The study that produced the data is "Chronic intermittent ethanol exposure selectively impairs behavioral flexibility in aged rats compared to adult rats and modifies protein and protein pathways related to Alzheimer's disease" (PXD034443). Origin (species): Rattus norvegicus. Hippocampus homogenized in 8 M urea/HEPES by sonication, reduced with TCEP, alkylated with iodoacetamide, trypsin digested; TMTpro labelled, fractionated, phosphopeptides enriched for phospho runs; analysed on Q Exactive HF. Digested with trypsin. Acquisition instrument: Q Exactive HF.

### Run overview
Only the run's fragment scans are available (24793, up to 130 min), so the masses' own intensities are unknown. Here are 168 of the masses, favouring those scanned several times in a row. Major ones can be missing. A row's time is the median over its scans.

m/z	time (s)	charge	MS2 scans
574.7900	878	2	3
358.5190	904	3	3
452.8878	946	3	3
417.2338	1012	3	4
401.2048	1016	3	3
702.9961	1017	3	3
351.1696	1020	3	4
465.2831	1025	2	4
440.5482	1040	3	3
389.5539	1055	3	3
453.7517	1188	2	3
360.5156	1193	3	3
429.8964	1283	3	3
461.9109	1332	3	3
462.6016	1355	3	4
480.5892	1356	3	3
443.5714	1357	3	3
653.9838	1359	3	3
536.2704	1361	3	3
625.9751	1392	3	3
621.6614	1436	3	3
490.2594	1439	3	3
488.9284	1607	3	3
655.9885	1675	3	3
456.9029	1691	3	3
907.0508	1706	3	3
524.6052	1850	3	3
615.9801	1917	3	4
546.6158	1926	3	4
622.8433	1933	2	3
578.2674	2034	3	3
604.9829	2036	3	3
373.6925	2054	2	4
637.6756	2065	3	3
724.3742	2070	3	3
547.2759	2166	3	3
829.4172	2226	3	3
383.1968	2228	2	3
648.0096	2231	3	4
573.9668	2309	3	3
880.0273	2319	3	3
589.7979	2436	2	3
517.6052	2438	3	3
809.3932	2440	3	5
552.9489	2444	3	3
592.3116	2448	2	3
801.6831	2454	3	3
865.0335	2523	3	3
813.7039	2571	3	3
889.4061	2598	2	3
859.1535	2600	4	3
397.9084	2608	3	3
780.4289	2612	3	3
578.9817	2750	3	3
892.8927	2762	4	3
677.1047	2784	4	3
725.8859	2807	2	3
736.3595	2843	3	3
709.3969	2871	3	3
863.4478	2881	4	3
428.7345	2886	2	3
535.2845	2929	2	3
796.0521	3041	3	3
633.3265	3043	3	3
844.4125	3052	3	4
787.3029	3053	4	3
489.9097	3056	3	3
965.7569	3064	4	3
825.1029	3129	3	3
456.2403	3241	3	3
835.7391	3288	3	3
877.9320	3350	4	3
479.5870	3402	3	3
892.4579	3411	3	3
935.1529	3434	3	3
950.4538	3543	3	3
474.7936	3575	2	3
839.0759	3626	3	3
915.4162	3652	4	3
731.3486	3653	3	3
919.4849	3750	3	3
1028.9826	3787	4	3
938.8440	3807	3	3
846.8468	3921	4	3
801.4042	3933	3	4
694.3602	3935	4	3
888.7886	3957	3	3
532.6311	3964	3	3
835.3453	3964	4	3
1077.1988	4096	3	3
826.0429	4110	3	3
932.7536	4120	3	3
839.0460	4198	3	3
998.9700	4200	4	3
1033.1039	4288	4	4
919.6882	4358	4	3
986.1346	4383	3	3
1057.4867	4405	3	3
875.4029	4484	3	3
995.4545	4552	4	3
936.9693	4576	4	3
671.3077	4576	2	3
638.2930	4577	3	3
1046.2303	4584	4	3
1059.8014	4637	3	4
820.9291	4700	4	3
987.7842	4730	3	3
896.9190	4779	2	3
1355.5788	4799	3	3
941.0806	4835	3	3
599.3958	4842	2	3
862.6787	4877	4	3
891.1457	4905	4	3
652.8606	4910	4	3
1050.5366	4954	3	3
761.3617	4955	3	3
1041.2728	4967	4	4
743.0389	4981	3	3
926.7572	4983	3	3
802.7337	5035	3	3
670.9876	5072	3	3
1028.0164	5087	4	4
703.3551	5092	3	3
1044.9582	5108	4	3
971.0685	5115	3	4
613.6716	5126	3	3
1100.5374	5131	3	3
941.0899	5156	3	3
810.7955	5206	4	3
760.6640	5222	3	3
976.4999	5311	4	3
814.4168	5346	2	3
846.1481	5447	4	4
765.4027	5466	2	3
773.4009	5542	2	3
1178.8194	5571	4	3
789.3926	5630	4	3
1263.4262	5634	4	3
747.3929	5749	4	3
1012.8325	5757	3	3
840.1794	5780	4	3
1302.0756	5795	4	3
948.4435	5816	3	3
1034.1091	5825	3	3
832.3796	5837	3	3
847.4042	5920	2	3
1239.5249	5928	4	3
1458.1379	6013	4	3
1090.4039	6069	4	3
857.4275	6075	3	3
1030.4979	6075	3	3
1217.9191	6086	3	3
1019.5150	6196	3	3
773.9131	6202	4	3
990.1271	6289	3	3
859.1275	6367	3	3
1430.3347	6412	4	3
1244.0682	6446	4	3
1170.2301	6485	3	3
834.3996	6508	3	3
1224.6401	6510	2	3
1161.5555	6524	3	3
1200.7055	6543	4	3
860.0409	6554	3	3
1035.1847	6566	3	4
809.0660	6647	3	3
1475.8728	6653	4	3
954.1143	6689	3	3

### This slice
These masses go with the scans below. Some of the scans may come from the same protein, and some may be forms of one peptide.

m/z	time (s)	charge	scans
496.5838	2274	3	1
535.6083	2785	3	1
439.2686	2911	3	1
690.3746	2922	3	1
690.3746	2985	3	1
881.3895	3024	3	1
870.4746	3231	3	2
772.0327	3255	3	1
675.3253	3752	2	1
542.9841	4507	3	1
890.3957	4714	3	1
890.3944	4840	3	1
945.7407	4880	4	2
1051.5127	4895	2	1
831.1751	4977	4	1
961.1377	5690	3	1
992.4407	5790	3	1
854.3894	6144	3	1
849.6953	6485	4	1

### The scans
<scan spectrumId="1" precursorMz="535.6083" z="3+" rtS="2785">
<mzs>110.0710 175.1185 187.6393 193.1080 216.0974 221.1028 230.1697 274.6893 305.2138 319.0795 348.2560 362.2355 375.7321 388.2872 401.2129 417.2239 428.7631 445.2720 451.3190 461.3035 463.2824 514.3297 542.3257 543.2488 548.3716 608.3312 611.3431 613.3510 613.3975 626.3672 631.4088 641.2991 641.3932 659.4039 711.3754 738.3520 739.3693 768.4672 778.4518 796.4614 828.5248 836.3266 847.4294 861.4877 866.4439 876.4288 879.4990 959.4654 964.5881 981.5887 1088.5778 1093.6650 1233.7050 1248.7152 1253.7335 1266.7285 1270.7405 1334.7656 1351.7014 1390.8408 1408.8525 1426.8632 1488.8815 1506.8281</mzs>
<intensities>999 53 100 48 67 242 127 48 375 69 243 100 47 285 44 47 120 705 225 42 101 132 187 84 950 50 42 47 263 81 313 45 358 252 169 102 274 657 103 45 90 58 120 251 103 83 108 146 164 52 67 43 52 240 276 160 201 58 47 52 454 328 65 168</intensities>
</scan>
Peaks accounted for: 451.3190 -> y1, 548.3716 -> y2, 274.6893 -> y2(2+), 866.4439 -> y4, 362.2355 -> b1, 543.2488 -> b2, 739.3693 -> b4, 876.4288 -> b5, 631.4088 -> y3-H3PO4, 711.3754 -> y3-H2O, 768.4672 -> y4-H3PO4, 964.5881 -> y6-H3PO4, 445.2720 -> b2-H3PO4, 542.3257 -> b3-H3PO4, 641.3932 -> b4-H3PO4, 778.4518 -> b5-H3PO4, 959.4654 -> b6-H3PO4, 319.0795 -> int. HT[Phospho], 110.0710 -> imm. H, 305.2138 -> tag ion
Candidates: {"[TMTpro]-GT[Phospho]PVHT[Phospho]PK[TMTpro]": "99%"}

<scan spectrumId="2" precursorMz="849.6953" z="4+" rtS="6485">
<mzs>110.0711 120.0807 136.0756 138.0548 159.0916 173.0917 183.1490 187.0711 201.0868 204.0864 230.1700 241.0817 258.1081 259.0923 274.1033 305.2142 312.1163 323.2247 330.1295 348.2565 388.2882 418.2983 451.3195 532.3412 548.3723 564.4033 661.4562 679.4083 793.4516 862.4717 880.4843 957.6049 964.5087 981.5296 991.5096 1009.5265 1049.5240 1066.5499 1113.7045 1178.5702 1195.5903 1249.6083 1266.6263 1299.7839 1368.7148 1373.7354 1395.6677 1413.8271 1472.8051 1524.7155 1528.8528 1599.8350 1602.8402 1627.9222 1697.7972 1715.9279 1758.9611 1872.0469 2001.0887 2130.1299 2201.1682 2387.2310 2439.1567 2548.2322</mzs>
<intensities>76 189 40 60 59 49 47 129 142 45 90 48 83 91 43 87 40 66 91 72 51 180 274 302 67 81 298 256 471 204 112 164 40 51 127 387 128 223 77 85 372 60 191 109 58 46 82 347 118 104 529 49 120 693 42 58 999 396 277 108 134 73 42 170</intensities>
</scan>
Peaks accounted for: 451.3195 -> y1, 564.4033 -> y2, 661.4562 -> y3, 957.6049 -> y6, 1113.7045 -> y7, 1299.7839 -> y8, 1413.8271 -> y9, 1528.8528 -> y10, 1627.9222 -> y11, 1758.9611 -> y12, 1872.0469 -> y13, 2001.0887 -> y14, 2130.1299 -> y15, 2201.1682 -> y16, 2387.2310 -> y18, 418.2983 -> b1, 532.3412 -> b2, 679.4083 -> b3, 793.4516 -> b4, 880.4843 -> b5, 1009.5265 -> b6, 1066.5499 -> b7, 1195.5903 -> b8, 1266.6263 -> b9, 1395.6677 -> b10, 1524.7155 -> b11, 2439.1567 -> b18, 862.4717 -> b5-H2O, 991.5096 -> b6-H2O, 1049.5240 -> b7-NH3, 1178.5702 -> b8-NH3, 1249.6083 -> b9-NH3, 981.5296 -> a6, 173.0917 -> int. EA-CO, 187.0711 -> int. EG, 201.0868 -> int. EA, 241.0817 -> int. EE-H2O, 258.1081 -> int. GEA, 259.0923 -> int. EE, 274.1033 -> int. SEG, 312.1163 -> int. EAE-H2O, 330.1295 -> int. EAE, 120.0807 -> imm. F, 159.0916 -> imm. W, 305.2142 -> tag ion
Candidates: {"[TMTpro]-LNFNSEGEAEELMVDNWRPAQPLK[TMTpro]": "99%"}

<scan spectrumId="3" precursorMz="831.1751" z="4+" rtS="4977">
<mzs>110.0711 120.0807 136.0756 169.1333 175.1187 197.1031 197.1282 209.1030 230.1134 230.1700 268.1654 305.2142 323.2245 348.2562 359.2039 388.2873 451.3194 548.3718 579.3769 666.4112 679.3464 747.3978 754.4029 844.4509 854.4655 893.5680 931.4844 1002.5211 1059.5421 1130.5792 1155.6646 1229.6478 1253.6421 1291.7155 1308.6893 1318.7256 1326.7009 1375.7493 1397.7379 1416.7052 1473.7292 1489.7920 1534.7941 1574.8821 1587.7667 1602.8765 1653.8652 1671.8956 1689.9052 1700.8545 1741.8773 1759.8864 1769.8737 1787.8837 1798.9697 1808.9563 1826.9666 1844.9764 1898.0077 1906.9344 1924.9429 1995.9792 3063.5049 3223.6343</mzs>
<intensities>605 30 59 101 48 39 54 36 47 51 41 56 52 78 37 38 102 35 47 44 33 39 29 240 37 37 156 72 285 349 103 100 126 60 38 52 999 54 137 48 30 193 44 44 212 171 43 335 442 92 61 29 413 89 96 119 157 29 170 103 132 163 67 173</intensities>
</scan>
Peaks accounted for: 175.1187 -> y1, 359.2039 -> y3, 747.3978 -> y7, 844.4509 -> y8, 931.4844 -> y9, 1002.5211 -> y10, 1059.5421 -> y11, 1130.5792 -> y12, 1229.6478 -> y13, 1326.7009 -> y14, 1397.7379 -> y15, 1534.7941 -> y16, 1253.6421 -> b5, 1416.7052 -> b6, 1473.7292 -> b7, 1587.7667 -> b8, 1700.8545 -> b9, 1787.8837 -> b10, 1924.9429 -> b11, 1995.9792 -> b12, 1308.6893 -> y14-H2O, 893.5680 -> b3-H3PO4, 1155.6646 -> b5-H3PO4, 1318.7256 -> b6-H3PO4, 1375.7493 -> b7-H3PO4, 1489.7920 -> b8-H3PO4, 1602.8765 -> b9-H3PO4, 1689.9052 -> b10-H3PO4, 1769.8737 -> b10-H2O, 1826.9666 -> b11-H3PO4, 1906.9344 -> b11-H2O, 1898.0077 -> b12-H3PO4, 1759.8864 -> a10, 169.1333 -> int. PV-CO, 197.1282 -> int. PV, 209.1030 -> int. HA, 268.1654 -> int. APV, 110.0711 -> imm. H, 120.0807 -> imm. F, 136.0756 -> imm. Y, 305.2142 -> tag ion
Candidates: {"[TMTpro]-SK[TMTpro]S[Phospho]FDYGNLSHAPVAGASPSTLSPSR": "50%", "[TMTpro]-S[Phospho]K[TMTpro]SFDYGNLSHAPVAGASPSTLSPSR": "45%"}
The doubt is over which residue is modified.

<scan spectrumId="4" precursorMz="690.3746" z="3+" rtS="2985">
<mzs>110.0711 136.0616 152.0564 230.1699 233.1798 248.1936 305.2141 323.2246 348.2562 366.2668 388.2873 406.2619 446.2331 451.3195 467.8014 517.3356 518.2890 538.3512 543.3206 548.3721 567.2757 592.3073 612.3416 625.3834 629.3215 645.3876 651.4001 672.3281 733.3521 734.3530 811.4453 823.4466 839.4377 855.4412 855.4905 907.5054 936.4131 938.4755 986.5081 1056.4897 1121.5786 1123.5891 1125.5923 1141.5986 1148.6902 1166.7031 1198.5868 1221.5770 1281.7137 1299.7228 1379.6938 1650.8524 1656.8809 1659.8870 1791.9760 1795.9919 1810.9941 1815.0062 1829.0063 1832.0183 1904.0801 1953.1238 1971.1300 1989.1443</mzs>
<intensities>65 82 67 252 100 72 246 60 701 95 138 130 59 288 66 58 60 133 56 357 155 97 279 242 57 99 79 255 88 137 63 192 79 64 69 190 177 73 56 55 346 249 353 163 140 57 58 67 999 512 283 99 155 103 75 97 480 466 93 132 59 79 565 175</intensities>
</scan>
Peaks accounted for: 451.3195 -> y1, 651.4001 -> y3, 823.4466 -> y5, 938.4755 -> y6, 467.8014 -> b3-H3PO4(2+), 517.3356 -> b4-H3PO4(2+), 1148.6902 -> b5-H3PO4, 305.2141 -> tag ion
Candidates: {"[TMTpro]-QK[TMTpro]S[Phospho]VDGDEAK[TMTpro]": "90%"}

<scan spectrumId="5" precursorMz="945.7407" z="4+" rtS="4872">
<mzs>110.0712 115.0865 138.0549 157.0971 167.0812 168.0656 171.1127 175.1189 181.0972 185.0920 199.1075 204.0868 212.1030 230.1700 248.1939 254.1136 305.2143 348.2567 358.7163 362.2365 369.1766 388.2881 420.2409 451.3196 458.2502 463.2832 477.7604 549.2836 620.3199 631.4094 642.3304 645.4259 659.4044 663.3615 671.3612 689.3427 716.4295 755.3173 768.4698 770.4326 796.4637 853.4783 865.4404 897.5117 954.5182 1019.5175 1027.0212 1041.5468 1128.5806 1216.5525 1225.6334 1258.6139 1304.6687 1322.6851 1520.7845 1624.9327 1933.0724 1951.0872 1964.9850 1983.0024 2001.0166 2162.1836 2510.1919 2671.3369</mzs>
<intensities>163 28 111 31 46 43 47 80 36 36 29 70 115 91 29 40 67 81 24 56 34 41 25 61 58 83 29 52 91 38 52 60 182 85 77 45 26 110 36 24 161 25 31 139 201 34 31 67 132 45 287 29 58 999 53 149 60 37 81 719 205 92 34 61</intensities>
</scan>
Peaks accounted for: 175.1189 -> y1, 458.2502 -> y3, 671.3612 -> y6, 770.4326 -> y7, 954.5182 -> y9, 477.7604 -> y9(2+), 1041.5468 -> y10, 1128.5806 -> y11, 1225.6334 -> y12, 1322.6851 -> y13, 1520.7845 -> y15, 362.2365 -> b1, 463.2832 -> b2, 659.4044 -> b4, 796.4637 -> b5, 897.5117 -> b6, 1304.6687 -> y13-H2O, 1624.9327 -> b10-H3PO4, 1951.0872 -> b14-H3PO4, 2162.1836 -> b16-H3PO4, 631.4094 -> a4, 768.4698 -> a5, 157.0971 -> int. VG, 167.0812 -> int. PS-H2O, 171.1127 -> int. TP-CO, 181.0972 -> int. TP-H2O, 185.0920 -> int. PS, 199.1075 -> int. TP, 212.1030 -> int. PN, 369.1766 -> int. PPSS, 110.0712 -> imm. H, 305.2143 -> tag ion
Candidates: {"[TMTpro]-GTPVHTPK[TMTpro]ES[Phospho]PAGTPNPTPPSSPSVGGVPWR": "80%", "[TMTpro]-GTPVHTPK[TMTpro]ESPAGT[Phospho]PNPTPPSSPSVGGVPWR": "20%"}
The doubt is over which residue is modified.

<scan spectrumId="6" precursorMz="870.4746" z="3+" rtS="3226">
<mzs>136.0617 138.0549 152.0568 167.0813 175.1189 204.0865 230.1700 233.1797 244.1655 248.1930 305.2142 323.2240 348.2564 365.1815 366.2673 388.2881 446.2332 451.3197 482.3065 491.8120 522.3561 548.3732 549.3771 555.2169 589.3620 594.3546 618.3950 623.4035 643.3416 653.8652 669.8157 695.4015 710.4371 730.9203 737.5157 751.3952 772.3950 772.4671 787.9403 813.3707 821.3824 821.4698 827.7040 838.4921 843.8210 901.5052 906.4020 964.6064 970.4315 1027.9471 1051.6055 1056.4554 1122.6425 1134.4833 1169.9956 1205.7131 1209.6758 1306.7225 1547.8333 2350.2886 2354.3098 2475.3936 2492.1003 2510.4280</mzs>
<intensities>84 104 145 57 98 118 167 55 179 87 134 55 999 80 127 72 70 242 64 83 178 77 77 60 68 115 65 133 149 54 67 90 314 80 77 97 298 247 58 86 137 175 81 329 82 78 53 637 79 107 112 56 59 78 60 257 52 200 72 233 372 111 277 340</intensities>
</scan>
Peaks accounted for: 451.3197 -> y1, 522.3561 -> y2, 623.4035 -> y3, 710.4371 -> y4, 838.4921 -> y5, 1051.6055 -> y8, 1122.6425 -> y9, 1209.6758 -> y10, 1306.7225 -> y11, 653.8652 -> y11(2+), 737.5157 -> b1, 491.8120 -> b4(2+), 821.4698 -> y5-NH3, 964.6064 -> b4-H2O, 1205.7131 -> b7-H3PO4, 643.3416 -> b7-H2O(2+), 695.4015 -> b9-H3PO4(2+), 730.9203 -> b10-H3PO4(2+), 787.9403 -> b12-H3PO4(2+), 901.5052 -> b14-H3PO4(2+), 305.2142 -> tag ion
Candidates: {"[TMTpro]-K[TMTpro]TGSPGS[Phospho]PSAGGVQSTAK[TMTpro]": "85%", "[TMTpro]-K[TMTpro]TGS[Phospho]PGSPSAGGVQSTAK[TMTpro]": "15%"}
The doubt is over which residue is modified.

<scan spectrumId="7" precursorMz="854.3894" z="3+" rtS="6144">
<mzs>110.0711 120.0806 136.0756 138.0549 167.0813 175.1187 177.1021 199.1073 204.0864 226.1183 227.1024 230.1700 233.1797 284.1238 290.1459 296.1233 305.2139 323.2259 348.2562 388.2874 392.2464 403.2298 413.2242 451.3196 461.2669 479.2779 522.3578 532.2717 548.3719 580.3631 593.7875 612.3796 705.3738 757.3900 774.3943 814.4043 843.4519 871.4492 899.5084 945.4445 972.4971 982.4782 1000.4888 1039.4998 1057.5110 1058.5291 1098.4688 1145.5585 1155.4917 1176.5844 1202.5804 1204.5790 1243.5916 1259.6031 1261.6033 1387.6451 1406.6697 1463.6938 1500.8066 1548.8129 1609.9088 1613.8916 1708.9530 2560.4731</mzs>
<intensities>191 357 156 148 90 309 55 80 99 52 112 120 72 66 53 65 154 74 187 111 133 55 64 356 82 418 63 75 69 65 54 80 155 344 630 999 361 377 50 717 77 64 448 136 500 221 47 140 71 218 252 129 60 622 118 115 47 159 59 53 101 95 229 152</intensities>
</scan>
Peaks accounted for: 175.1187 -> y1, 290.1459 -> y2, 403.2298 -> y3, 532.2717 -> y4, 757.3900 -> y6, 814.4043 -> y7, 945.4445 -> y8, 1058.5291 -> y9, 1145.5585 -> y10, 1202.5804 -> y11, 1259.6031 -> y12, 1406.6697 -> y13, 1463.6938 -> y14, 392.2464 -> b1, 479.2779 -> b2, 705.3738 -> b4, 1098.4688 -> b7, 1155.4917 -> b8, 461.2669 -> b2-H2O, 774.3943 -> b5-H3PO4, 871.4492 -> b6-H3PO4, 1000.4888 -> b7-H3PO4, 1057.5110 -> b8-H3PO4, 1204.5790 -> b9-H3PO4, 1261.6033 -> b10-H3PO4, 199.1073 -> int. PE-CO, 226.1183 -> int. PQ, 227.1024 -> int. PE, 284.1238 -> int. PEG, 120.0806 -> imm. F, 305.2139 -> tag ion
Candidates: {"[TMTpro]-SSPES[Phospho]PEGFGGSLMGPQELDR": "99%"}

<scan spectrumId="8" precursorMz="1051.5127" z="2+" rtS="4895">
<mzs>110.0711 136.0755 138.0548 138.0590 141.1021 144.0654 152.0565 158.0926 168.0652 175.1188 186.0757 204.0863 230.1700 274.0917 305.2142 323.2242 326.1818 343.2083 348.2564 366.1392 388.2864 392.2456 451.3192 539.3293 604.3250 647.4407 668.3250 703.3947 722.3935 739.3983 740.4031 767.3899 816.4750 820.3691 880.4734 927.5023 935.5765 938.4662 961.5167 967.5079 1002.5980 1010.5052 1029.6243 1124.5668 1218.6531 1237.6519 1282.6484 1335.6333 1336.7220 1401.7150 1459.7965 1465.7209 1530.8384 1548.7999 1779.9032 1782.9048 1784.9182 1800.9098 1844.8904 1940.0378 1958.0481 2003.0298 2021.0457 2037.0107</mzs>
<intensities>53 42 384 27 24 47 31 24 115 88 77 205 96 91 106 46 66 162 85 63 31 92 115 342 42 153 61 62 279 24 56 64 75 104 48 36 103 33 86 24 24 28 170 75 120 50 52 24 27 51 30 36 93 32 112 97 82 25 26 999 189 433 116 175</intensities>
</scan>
Peaks accounted for: 175.1188 -> y1, 343.2083 -> y3, 539.3293 -> y5, 820.3691 -> y8, 1335.6333 -> y13, 392.2456 -> b1, 668.3250 -> b3, 767.3899 -> b4, 880.4734 -> b5, 967.5079 -> b6, 1282.6484 -> b9, 158.0926 -> y1-NH3, 326.1818 -> y3-NH3, 722.3935 -> y8-H3PO4, 938.4662 -> y10-H3PO4, 1124.5668 -> y12-H3PO4, 1237.6519 -> y13-H3PO4, 1336.7220 -> y14-H3PO4, 604.3250 -> b3-CH4SO, 703.3947 -> b4-CH4SO, 816.4750 -> b5-CH4SO, 1218.6531 -> b9-CH4SO, 1465.7209 -> b12-H3PO4, 739.3983 -> a4, 305.2142 -> tag ion
Candidates: {"[TMTpro]-SM[Oxidation]EVLSVTDGGS[Phospho]PVPAR": "99%"}

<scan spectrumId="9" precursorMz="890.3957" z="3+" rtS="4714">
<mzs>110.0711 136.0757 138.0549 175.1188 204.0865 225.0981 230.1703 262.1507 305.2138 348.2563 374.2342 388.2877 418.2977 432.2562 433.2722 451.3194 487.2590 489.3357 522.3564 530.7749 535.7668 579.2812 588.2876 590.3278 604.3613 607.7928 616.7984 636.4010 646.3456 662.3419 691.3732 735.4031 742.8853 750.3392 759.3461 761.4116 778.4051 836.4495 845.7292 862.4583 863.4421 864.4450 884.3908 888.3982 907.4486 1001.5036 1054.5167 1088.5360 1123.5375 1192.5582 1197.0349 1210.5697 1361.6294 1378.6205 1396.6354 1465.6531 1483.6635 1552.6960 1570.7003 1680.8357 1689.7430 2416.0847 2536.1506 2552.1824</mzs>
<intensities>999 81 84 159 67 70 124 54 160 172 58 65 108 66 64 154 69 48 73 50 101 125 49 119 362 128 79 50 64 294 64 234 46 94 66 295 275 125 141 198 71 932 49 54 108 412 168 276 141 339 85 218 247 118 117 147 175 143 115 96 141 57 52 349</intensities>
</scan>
Peaks accounted for: 175.1188 -> y1, 262.1507 -> y2, 432.2562 -> y4, 590.3278 -> y6, 691.3732 -> y7, 778.4051 -> y8, 907.4486 -> y9, 1054.5167 -> y10, 418.2977 -> b1, 489.3357 -> b2, 604.3613 -> b3, 735.4031 -> b4, 864.4450 -> b5, 1001.5036 -> b6, 1088.5360 -> b7, 588.2876 -> b8(2+), 616.7984 -> b9(2+), 1361.6294 -> b10, 1123.5375 -> y11-H3PO4, 1210.5697 -> y12-H3PO4, 1396.6354 -> y14-H3PO4, 1483.6635 -> y15-H3PO4, 1570.7003 -> y16-H3PO4, 535.7668 -> b7-H2O(2+), 579.2812 -> b8-H2O(2+), 607.7928 -> b9-H2O(2+), 759.3461 -> b12-H3PO4(2+), 836.4495 -> a5, 884.3908 -> precursor-H2O(3+), 225.0981 -> int. HS, 110.0711 -> imm. H, 305.2138 -> tag ion
Candidates: {"[TMTpro]-LADMEHSSGESS[Phospho]FESTGTGLSR": "95%"}

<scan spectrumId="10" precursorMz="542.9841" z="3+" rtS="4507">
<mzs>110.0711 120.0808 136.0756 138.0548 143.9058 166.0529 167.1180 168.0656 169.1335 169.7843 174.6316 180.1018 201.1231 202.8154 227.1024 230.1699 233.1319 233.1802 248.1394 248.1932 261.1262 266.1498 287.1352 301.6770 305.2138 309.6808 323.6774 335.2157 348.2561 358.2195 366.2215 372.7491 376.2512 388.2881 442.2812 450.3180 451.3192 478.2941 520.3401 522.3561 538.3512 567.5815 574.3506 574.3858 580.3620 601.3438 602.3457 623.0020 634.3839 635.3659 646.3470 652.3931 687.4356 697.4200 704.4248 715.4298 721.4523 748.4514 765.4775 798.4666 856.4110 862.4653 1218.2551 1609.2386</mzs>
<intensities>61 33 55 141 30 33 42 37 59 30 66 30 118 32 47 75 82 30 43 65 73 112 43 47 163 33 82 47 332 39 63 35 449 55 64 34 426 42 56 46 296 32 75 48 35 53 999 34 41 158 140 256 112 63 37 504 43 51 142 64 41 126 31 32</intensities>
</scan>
Peaks accounted for: 451.3192 -> y1, 538.3512 -> y2, 652.3931 -> y3, 765.4775 -> y4, 376.2512 -> b1, 602.3457 -> b3, 715.4298 -> b4, 862.4653 -> b5, 520.3401 -> y2-H2O, 634.3839 -> y3-H2O, 635.3659 -> y3-NH3, 748.4514 -> y4-NH3, 697.4200 -> b4-H2O, 798.4666 -> b5-CH4SO, 348.2561 -> a1, 574.3506 -> a3, 687.4356 -> a4, 227.1024 -> int. PE, 233.1319 -> int. IM[Oxidation]-CO, 261.1262 -> int. IM[Oxidation], 305.2138 -> tag ion
Candidates: {"[TMTpro]-APEIM[Oxidation]LNSK[TMTpro]": "99%"}

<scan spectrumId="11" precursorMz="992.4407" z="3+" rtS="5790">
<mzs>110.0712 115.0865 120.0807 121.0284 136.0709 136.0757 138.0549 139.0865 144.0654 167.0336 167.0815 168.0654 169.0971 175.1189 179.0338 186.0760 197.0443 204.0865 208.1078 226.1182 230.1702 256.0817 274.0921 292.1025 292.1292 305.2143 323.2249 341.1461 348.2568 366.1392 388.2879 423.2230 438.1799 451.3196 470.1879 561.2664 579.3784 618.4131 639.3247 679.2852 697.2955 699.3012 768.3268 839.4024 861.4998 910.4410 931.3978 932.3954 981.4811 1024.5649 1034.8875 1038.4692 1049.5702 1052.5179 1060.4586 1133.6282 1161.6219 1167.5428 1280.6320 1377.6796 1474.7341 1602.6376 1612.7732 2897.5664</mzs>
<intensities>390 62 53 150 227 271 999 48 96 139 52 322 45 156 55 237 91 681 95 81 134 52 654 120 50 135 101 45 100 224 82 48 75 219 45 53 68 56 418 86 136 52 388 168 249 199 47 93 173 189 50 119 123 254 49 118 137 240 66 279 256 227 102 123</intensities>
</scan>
Peaks accounted for: 175.1189 -> y1, 618.4131 -> b3, 861.4998 -> b5, 1024.5649 -> b6, 1161.6219 -> b7, 1602.6376 -> y14-H3PO4, 1133.6282 -> a7, 110.0712 -> imm. H, 136.0757 -> imm. Y, 305.2143 -> tag ion
Candidates: {"[TMTpro]-VTLQDYHLPDS[Phospho]DEDEDEETAIR at M+1": "50%", "[TMTpro]-VTLQDYHLPDSDEDEDEET[Phospho]AIR at M+1": "10%"}
The doubt is over which residue is modified.

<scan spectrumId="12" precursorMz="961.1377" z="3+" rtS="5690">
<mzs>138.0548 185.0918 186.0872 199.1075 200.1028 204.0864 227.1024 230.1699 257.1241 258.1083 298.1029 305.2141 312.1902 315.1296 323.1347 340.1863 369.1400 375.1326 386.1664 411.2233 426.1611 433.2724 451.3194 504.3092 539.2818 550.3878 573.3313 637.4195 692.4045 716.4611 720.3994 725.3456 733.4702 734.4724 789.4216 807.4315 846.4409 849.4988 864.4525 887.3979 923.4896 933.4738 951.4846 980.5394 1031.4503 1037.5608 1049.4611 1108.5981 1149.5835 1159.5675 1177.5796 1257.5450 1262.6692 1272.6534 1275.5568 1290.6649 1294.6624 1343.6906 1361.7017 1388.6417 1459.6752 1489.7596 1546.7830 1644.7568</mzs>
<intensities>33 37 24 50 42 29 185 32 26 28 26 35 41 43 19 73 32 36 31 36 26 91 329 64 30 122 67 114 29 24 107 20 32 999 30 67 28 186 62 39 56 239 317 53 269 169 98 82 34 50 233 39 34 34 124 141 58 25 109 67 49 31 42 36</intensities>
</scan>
Peaks accounted for: 451.3194 -> y1, 550.3878 -> y2, 637.4195 -> y3, 734.4724 -> y4, 849.4988 -> y5, 980.5394 -> y6, 1037.5608 -> y7, 1108.5981 -> y8, 1294.6624 -> y10, 433.2724 -> b1, 504.3092 -> b2, 1049.4611 -> b7, 1275.5568 -> b9, 1388.6417 -> b10, 1459.6752 -> b11, 1644.7568 -> b13, 716.4611 -> y4-H2O, 573.3313 -> b3-H3PO4, 720.3994 -> b4-H3PO4, 807.4315 -> b5-H3PO4, 887.3979 -> b5-H2O, 864.4525 -> b6-H3PO4, 951.4846 -> b7-H3PO4, 1031.4503 -> b7-H2O, 1177.5796 -> b9-H3PO4, 1257.5450 -> b9-H2O, 1290.6649 -> b10-H3PO4, 1361.7017 -> b11-H3PO4, 1489.7596 -> b12-H3PO4, 1546.7830 -> b13-H3PO4, 185.0918 -> int. SP, 186.0872 -> int. QG, 199.1075 -> int. PE-CO, 200.1028 -> int. AQ, 227.1024 -> int. PE, 257.1241 -> int. AQG, 258.1083 -> int. GEA, 315.1296 -> int. QGE, 340.1863 -> int. PEI, 375.1326 -> int. AGMD, 386.1664 -> int. AQGE, 411.2233 -> int. PEIA, 539.2818 -> int. PEIAQ, 305.2141 -> tag ion
Candidates: {"[TMTpro]-QAS[Phospho]FSGSPEIAQGEAGMDPSVK[TMTpro]": "90%", "[TMTpro]-QASFS[Phospho]GSPEIAQGEAGMDPSVK[TMTpro]": "10%"}
The doubt is over which residue is modified.

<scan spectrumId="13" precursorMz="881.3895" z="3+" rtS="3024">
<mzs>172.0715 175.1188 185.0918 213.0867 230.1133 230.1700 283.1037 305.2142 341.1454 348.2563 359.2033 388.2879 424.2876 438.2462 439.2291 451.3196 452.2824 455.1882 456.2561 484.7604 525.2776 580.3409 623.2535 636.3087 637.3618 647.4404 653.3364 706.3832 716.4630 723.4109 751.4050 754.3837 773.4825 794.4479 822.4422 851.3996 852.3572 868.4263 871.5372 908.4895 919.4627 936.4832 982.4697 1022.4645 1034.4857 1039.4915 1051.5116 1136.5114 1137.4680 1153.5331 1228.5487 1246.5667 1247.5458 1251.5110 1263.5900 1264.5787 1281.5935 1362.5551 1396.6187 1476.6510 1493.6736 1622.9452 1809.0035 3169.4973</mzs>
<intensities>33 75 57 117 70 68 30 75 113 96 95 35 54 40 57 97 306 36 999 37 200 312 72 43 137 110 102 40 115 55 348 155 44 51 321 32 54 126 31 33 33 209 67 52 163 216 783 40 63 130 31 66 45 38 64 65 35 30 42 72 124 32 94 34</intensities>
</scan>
Peaks accounted for: 175.1188 -> y1, 359.2033 -> y3, 456.2561 -> y4, 623.2535 -> y5, 852.3572 -> y7, 1137.4680 -> y10, 1251.5110 -> y11, 452.2824 -> b1, 580.3409 -> b2, 637.3618 -> b3, 751.4050 -> b4, 822.4422 -> b5, 936.4832 -> b6, 1051.5116 -> b7, 1263.5900 -> b9, 438.2462 -> y4-H2O, 439.2291 -> y4-NH3, 525.2776 -> y5-H3PO4, 653.3364 -> y6-H3PO4, 754.3837 -> y7-H3PO4, 868.4263 -> y8-H3PO4, 982.4697 -> y9-H3PO4, 1039.4915 -> y10-H3PO4, 1153.5331 -> y11-H3PO4, 1281.5935 -> y12-H3PO4, 1396.6187 -> y13-H3PO4, 1493.6736 -> y14-H3PO4, 919.4627 -> b6-NH3, 1034.4857 -> b7-NH3, 1246.5667 -> b9-NH3, 424.2876 -> a1, 723.4109 -> a4, 794.4479 -> a5, 908.4895 -> a6, 172.0715 -> int. GN, 185.0918 -> int. PS, 213.0867 -> int. DP, 230.1133 -> int. TQ, 341.1454 -> int. PDQ, 455.1882 -> int. PDQN, 305.2142 -> tag ion
Candidates: {"[TMTpro]-FQGNANDPDQNGNNTQS[Phospho]PPSR": "99%"}

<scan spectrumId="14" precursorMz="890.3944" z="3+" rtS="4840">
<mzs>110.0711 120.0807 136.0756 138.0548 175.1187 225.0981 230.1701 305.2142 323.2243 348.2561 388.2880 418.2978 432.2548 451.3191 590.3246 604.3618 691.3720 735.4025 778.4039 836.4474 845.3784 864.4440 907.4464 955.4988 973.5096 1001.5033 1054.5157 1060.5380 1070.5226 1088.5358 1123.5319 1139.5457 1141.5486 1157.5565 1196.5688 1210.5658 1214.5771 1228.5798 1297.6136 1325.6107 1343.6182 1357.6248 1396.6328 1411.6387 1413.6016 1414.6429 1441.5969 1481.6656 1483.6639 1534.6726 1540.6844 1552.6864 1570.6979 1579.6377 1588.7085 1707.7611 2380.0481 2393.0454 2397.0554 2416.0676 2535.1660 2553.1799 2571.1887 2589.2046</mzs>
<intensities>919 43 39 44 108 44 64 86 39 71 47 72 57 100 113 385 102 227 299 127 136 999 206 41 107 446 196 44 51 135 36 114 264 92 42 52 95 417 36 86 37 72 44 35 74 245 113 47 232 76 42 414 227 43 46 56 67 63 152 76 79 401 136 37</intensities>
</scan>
Same precursor as scan 9, but 2 min later. A modification may sit on another residue here, which would move the fragments between the two sites. Shared peaks include scan 9's b7, y1, y4, y6, y7, y8, y9 and y10.
Peaks accounted for: 175.1187 -> y1, 432.2548 -> y4, 590.3246 -> y6, 691.3720 -> y7, 778.4039 -> y8, 907.4464 -> y9, 1054.5157 -> y10, 1141.5486 -> y11, 1228.5798 -> y12, 1357.6248 -> y13, 1414.6429 -> y14, 418.2978 -> b1, 604.3618 -> b3, 735.4025 -> b4, 864.4440 -> b5, 1001.5033 -> b6, 1088.5358 -> b7, 1441.5969 -> b10, 1123.5319 -> y11-H2O, 1210.5658 -> y12-H2O, 1396.6328 -> y14-H2O, 1483.6639 -> y15-H3PO4, 1570.6979 -> y16-H3PO4, 1707.7611 -> y17-H3PO4, 1070.5226 -> b7-H2O, 1157.5565 -> b8-H3PO4, 1214.5771 -> b9-H3PO4, 1343.6182 -> b10-H3PO4, 836.4474 -> a5, 973.5096 -> a6, 1060.5380 -> a7, 1413.6016 -> a10, 225.0981 -> int. HS, 110.0711 -> imm. H, 120.0807 -> imm. F, 305.2142 -> tag ion
Candidates: {"[TMTpro]-LADMEHSS[Phospho]GESSFESTGTGLSR": "99%"}

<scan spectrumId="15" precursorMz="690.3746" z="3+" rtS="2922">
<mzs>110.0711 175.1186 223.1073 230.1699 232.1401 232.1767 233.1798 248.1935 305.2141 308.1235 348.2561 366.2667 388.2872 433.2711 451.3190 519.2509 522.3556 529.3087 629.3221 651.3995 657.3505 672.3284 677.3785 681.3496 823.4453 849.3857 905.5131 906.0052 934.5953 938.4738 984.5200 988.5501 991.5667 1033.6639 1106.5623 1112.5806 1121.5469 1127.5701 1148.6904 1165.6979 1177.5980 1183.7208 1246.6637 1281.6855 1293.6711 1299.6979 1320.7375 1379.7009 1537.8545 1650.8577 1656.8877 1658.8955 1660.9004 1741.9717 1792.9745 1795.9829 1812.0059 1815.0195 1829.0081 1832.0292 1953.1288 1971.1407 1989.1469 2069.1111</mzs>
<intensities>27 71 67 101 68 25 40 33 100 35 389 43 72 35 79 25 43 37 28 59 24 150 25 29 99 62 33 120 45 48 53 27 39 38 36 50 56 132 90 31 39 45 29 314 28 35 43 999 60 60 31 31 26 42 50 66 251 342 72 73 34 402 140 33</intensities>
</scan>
Same precursor as scan 4. The peaks in common include scan 4's y1, y3, y5 and y6.
Peaks accounted for: 451.3190 -> y1, 522.3556 -> y2, 651.3995 -> y3, 823.4453 -> y5, 938.4738 -> y6, 433.2711 -> b1, 1246.6637 -> b5, 1106.5623 -> y8-H3PO4, 934.5953 -> b3-H3PO4, 1033.6639 -> b4-H3PO4, 1148.6904 -> b5-H3PO4, 1320.7375 -> b7-H3PO4, 2069.1111 -> precursor, 305.2141 -> tag ion
Candidates: {"[TMTpro]-QK[TMTpro]S[Phospho]VDGDEAK[TMTpro]": "90%"}

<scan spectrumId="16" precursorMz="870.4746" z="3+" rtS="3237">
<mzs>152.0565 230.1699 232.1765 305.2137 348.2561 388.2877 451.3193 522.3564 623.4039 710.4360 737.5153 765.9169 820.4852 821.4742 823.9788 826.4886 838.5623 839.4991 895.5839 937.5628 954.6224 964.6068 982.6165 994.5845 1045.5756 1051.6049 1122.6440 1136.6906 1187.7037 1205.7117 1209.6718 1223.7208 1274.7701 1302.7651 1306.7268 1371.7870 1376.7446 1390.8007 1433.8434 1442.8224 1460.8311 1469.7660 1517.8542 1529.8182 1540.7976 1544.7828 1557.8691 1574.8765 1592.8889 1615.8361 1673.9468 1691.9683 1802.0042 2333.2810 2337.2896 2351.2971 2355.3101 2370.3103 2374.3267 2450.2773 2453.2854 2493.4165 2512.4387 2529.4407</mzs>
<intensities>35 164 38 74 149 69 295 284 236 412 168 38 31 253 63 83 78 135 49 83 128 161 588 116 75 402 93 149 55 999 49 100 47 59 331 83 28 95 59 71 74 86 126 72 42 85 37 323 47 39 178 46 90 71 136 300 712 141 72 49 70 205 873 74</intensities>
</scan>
Same precursor as scan 6 and at about the same time. Shared peaks include that scan's y1, y2, y3, y4, y8, y9, y10 and y11.
Peaks accounted for: 451.3193 -> y1, 522.3564 -> y2, 623.4039 -> y3, 710.4360 -> y4, 937.5628 -> y6, 994.5845 -> y7, 1051.6049 -> y8, 1122.6440 -> y9, 1209.6718 -> y10, 1306.7268 -> y11, 737.5153 -> b1, 838.5623 -> b2, 895.5839 -> b3, 982.6165 -> b4, 1136.6906 -> b6, 1615.8361 -> b11, 820.4852 -> y5-H2O, 821.4742 -> y5-NH3, 1529.8182 -> y14-H3PO4, 964.6068 -> b4-H2O, 1205.7117 -> b7-H3PO4, 1302.7651 -> b8-H3PO4, 1469.7660 -> b9-H2O, 1460.8311 -> b10-H3PO4, 1540.7976 -> b10-H2O, 1517.8542 -> b11-H3PO4, 1574.8765 -> b12-H3PO4, 1673.9468 -> b13-H3PO4, 1802.0042 -> b14-H3PO4, 954.6224 -> a4, 305.2137 -> tag ion
Candidates: {"[TMTpro]-K[TMTpro]TGSPGS[Phospho]PSAGGVQSTAK[TMTpro]": "99%"}

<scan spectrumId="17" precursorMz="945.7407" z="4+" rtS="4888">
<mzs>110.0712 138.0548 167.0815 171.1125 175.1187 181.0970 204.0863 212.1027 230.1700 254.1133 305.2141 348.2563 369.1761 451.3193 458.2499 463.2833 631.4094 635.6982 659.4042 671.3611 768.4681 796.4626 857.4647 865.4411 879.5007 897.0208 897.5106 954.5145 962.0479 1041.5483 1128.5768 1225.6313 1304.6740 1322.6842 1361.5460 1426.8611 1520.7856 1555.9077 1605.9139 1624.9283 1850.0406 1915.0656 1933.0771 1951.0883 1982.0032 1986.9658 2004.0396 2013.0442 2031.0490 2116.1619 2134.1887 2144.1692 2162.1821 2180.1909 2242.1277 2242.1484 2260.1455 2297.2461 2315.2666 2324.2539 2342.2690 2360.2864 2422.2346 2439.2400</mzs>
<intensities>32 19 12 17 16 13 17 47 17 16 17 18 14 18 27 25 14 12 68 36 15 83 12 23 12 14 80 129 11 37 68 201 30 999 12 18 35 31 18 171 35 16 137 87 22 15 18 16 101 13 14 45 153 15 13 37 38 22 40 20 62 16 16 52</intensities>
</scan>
Peaks accounted for: 175.1187 -> y1, 458.2499 -> y3, 671.3611 -> y6, 857.4647 -> y8, 954.5145 -> y9, 1041.5483 -> y10, 1128.5768 -> y11, 1225.6313 -> y12, 1322.6842 -> y13, 1520.7856 -> y15, 463.2833 -> b2, 659.4042 -> b4, 796.4626 -> b5, 897.5106 -> b6, 1426.8611 -> b8, 1555.9077 -> b9, 2260.1455 -> b16, 1304.6740 -> y13-H2O, 879.5007 -> b6-H2O, 1624.9283 -> b10-H3PO4, 897.0208 -> b12-H3PO4(2+), 1850.0406 -> b13-H3PO4, 1951.0883 -> b14-H3PO4, 2031.0490 -> b14-H2O, 2162.1821 -> b16-H3PO4, 2242.1484 -> b16-H2O, 2360.2864 -> b18-H3PO4, 631.4094 -> a4, 768.4681 -> a5, 212.1027 -> int. PN, 369.1761 -> int. PPSS, 110.0712 -> imm. H, 305.2141 -> tag ion
Candidates: {"[TMTpro]-GTPVHTPK[TMTpro]ES[Phospho]PAGTPNPTPPSSPSVGGVPWR": "98%"}

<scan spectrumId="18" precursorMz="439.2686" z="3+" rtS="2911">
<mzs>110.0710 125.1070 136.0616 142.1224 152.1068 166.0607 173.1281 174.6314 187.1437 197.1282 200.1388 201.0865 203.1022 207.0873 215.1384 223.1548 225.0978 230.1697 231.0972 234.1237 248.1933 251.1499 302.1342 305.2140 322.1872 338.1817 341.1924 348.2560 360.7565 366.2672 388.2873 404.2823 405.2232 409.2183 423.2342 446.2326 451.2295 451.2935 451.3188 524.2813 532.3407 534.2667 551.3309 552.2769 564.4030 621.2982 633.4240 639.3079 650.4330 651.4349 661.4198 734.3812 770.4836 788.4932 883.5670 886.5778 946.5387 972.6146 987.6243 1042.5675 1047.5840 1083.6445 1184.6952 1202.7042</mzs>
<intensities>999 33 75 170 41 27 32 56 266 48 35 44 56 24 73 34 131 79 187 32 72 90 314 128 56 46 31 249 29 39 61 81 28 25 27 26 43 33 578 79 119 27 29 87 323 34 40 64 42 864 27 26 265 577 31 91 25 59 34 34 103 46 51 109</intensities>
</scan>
Peaks accounted for: 451.3188 -> y1, 564.4030 -> y2, 651.4349 -> y3, 788.4932 -> y4, 451.2935 -> y5(2+), 972.6146 -> y6, 551.3309 -> y7(2+), 1202.7042 -> y8, 215.1384 -> b2, 633.4240 -> y3-H2O, 770.4836 -> y4-H2O, 883.5670 -> y5-H2O, 1083.6445 -> y7-H2O, 1184.6952 -> y8-H2O, 197.1282 -> b2-H2O, 734.3812 -> b7-H2O, 187.1437 -> a2, 201.0865 -> int. EA, 203.1022 -> int. TE-CO, 207.0873 -> int. HS-H2O, 223.1548 -> int. LH-CO, 225.0978 -> int. HS, 231.0972 -> int. TE, 251.1499 -> int. LH, 302.1342 -> int. TEA, 322.1872 -> int. ALH, 338.1817 -> int. LHS, 409.2183 -> int. ALHS, 451.2295 -> int. EALH, 110.0710 -> imm. H, 305.2140 -> tag ion
Candidates: {"ITEALHSIK[TMTpro]": "99%"}

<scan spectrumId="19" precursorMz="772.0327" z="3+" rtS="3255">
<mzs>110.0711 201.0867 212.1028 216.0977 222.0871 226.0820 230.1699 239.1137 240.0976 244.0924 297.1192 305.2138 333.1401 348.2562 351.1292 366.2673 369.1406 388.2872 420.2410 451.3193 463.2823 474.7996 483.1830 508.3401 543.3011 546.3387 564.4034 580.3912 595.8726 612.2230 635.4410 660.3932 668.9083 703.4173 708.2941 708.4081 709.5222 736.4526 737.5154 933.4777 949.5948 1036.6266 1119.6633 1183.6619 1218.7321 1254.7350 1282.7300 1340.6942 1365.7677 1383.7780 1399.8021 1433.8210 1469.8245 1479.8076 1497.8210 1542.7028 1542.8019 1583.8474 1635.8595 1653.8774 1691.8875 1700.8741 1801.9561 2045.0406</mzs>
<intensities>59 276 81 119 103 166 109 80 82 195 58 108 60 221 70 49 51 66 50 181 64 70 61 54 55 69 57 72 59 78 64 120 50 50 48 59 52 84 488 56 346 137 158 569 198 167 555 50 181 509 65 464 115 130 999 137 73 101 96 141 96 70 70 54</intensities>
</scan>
Peaks accounted for: 333.1401 -> y3, 737.5154 -> b1, 949.5948 -> b3, 1036.6266 -> b4, 1183.6619 -> b5, 1282.7300 -> b6, 1383.7780 -> b7, 1497.8210 -> b8, 201.0867 -> y2-H2O, 1119.6633 -> b5-CH4SO, 1218.7321 -> b6-CH4SO, 1365.7677 -> b7-H2O, 1433.8210 -> b8-CH4SO, 1479.8076 -> b8-H2O, 1653.8774 -> b10-H3PO4, 709.5222 -> a1, 1254.7350 -> a6, 1469.8245 -> a8, 216.0977 -> int. TN, 226.0820 -> int. EN-H2O, 244.0924 -> int. EN, 305.2138 -> tag ion
Candidates: {"[TMTpro]-K[TMTpro]PDSM[Oxidation]VTNSS[Phospho]TENEA": "55%", "[TMTpro]-K[TMTpro]PDSM[Oxidation]VTNS[Phospho]STENEA": "35%", "[TMTpro]-K[TMTpro]PDSM[Oxidation]VTNSST[Phospho]ENEA": "10%"}
The doubt is over which residue is modified.

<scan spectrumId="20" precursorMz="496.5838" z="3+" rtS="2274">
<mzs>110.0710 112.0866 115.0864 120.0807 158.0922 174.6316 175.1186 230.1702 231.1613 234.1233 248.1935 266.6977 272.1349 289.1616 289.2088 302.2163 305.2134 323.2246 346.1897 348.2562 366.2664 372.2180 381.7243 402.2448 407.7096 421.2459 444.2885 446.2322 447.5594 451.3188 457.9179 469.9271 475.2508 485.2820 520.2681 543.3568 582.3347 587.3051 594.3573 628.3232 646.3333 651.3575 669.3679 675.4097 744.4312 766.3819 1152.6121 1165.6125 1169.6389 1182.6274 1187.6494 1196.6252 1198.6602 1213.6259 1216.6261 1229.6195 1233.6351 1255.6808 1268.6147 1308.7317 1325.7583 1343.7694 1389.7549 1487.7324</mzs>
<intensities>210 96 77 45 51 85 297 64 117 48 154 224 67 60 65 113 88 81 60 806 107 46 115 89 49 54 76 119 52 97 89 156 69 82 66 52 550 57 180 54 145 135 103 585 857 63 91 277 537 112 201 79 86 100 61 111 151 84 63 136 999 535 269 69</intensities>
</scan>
Peaks accounted for: 175.1186 -> y1, 289.1616 -> y2, 402.2448 -> y3, 646.3333 -> y5, 231.1613 -> b1(2+), 675.4097 -> b3, 158.0922 -> y1-NH3, 272.1349 -> y2-NH3, 485.2820 -> y4-CH4SO, 582.3347 -> y5-CH4SO, 543.3568 -> b2-NH3, 744.4312 -> b4-H3PO4, 421.2459 -> b5-H3PO4(2+), 475.2508 -> precursor-CH4SO(3+), 1487.7324 -> precursor, 112.0866 -> imm. R-NH3, 305.2134 -> tag ion
Candidates: {"[TMTpro]-RVDS[Phospho]PM[Oxidation]LNR": "99%"}

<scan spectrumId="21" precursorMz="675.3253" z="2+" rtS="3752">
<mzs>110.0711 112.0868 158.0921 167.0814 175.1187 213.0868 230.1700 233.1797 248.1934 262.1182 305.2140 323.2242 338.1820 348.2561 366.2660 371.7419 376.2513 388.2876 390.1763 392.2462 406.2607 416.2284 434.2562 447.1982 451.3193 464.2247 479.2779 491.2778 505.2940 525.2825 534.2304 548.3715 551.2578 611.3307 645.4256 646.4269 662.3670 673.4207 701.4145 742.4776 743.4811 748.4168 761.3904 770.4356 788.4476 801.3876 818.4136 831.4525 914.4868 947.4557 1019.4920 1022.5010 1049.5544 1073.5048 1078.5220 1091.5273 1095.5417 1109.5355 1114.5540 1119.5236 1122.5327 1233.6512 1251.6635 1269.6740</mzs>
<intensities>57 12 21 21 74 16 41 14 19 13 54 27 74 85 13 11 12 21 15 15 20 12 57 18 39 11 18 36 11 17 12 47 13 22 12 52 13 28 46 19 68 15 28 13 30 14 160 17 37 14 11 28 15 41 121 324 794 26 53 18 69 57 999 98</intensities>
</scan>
Peaks accounted for: 175.1187 -> y1, 338.1820 -> y2, 434.2562 -> b1, 491.2778 -> b2, 701.4145 -> b4, 788.4476 -> b5, 158.0921 -> y1-NH3, 464.2247 -> y4-H3PO4, 551.2578 -> y5-H3PO4, 761.3904 -> y7-H3PO4, 818.4136 -> y8-H3PO4, 770.4356 -> b5-H2O, 914.4868 -> b7-H3PO4, 406.2607 -> a1, 673.4207 -> a4, 112.0868 -> imm. R-NH3, 305.2140 -> tag ion
Candidates: {"[TMTpro]-EGPLSGS[Phospho]YR": "85%"}

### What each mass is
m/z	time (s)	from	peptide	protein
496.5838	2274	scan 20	[TMTpro]-RVDS[Phospho]PM[Oxidation]LNR	Brsk2
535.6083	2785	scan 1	[TMTpro]-GT[Phospho]PVHT[Phospho]PK[TMTpro]	Brsk2
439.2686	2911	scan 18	ITEALHSIK[TMTpro]	Ca2
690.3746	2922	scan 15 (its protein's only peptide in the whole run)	[TMTpro]-QK[TMTpro]S[Phospho]VDGDEAK[TMTpro]	Syt6 (rests on one peptide)
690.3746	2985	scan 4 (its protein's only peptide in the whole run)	[TMTpro]-QK[TMTpro]S[Phospho]VDGDEAK[TMTpro]	Syt6 (rests on one peptide)
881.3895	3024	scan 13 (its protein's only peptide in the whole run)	[TMTpro]-FQGNANDPDQNGNNTQS[Phospho]PPSR	Cttnbp2 (rests on one peptide)
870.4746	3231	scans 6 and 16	[TMTpro]-K[TMTpro]TGSPGS[Phospho]PSAGGVQSTAK[TMTpro]	Dync1li2
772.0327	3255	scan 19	[TMTpro]-K[TMTpro]PDSM[Oxidation]VTNSS[Phospho]TENEA (site uncertain)	Dync1li2
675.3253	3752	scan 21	[TMTpro]-EGPLSGS[Phospho]YR	Ca2
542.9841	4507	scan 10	[TMTpro]-APEIM[Oxidation]LNSK[TMTpro]	Mapk1 (or a close relative)
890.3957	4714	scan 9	[TMTpro]-LADMEHSSGESS[Phospho]FESTGTGLSR	Hivep2
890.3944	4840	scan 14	[TMTpro]-LADMEHSS[Phospho]GESSFESTGTGLSR	Hivep2
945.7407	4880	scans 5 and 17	[TMTpro]-GTPVHTPK[TMTpro]ES[Phospho]PAGTPNPTPPSSPSVGGVPWR	Brsk2
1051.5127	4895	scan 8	[TMTpro]-SM[Oxidation]EVLSVTDGGS[Phospho]PVPAR	Brsk2
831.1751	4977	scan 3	[TMTpro]-SK[TMTpro]S[Phospho]FDYGNLSHAPVAGASPSTLSPSR (site uncertain)	Hivep2
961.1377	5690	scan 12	[TMTpro]-QAS[Phospho]FSGSPEIAQGEAGMDPSVK[TMTpro] (site uncertain)	Hivep2
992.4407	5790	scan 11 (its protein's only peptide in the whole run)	[TMTpro]-VTLQDYHLPDS[Phospho]DEDEDEETAIR at M+1 (only a guess)	Zfyve19, if the peptide is right (rests on one peptide)
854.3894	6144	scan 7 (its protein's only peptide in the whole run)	[TMTpro]-SSPES[Phospho]PEGFGGSLMGPQELDR	Acbd4 (rests on one peptide)
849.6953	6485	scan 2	[TMTpro]-LNFNSEGEAEELMVDNWRPAQPLK[TMTpro]	Ca2

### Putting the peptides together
- Scans 1, 5, 8, 17 and 20: 4 peptides of BR serine/threonine kinase 2 (Brsk2, A0A8I6ABA6). These scans cover residues 365-373, 383-399 and 569-599 of its 797 residues.
- Scans 2, 18 and 21: 3 peptides of Carbonic anhydrase 2 (Ca2, P27139). These scans cover residues 81-89, 159-167 and 228-251 of its 260 residues.
- Scans 3, 9, 12 and 14: 3 peptides of Human immunodeficiency virus type I enhancer-binding protein 2 homolog (Hivep2, Q00900). These scans cover residues 941-962, 1045-1070 and 1080-1101 of its 2437 residues.
- Scans 6, 16 and 19: 2 peptides of Cytoplasmic dynein 1 light intermediate chain 2 (Dync1li2, Q62698). These scans cover residues 426-443 and 483-497 of its 497 residues.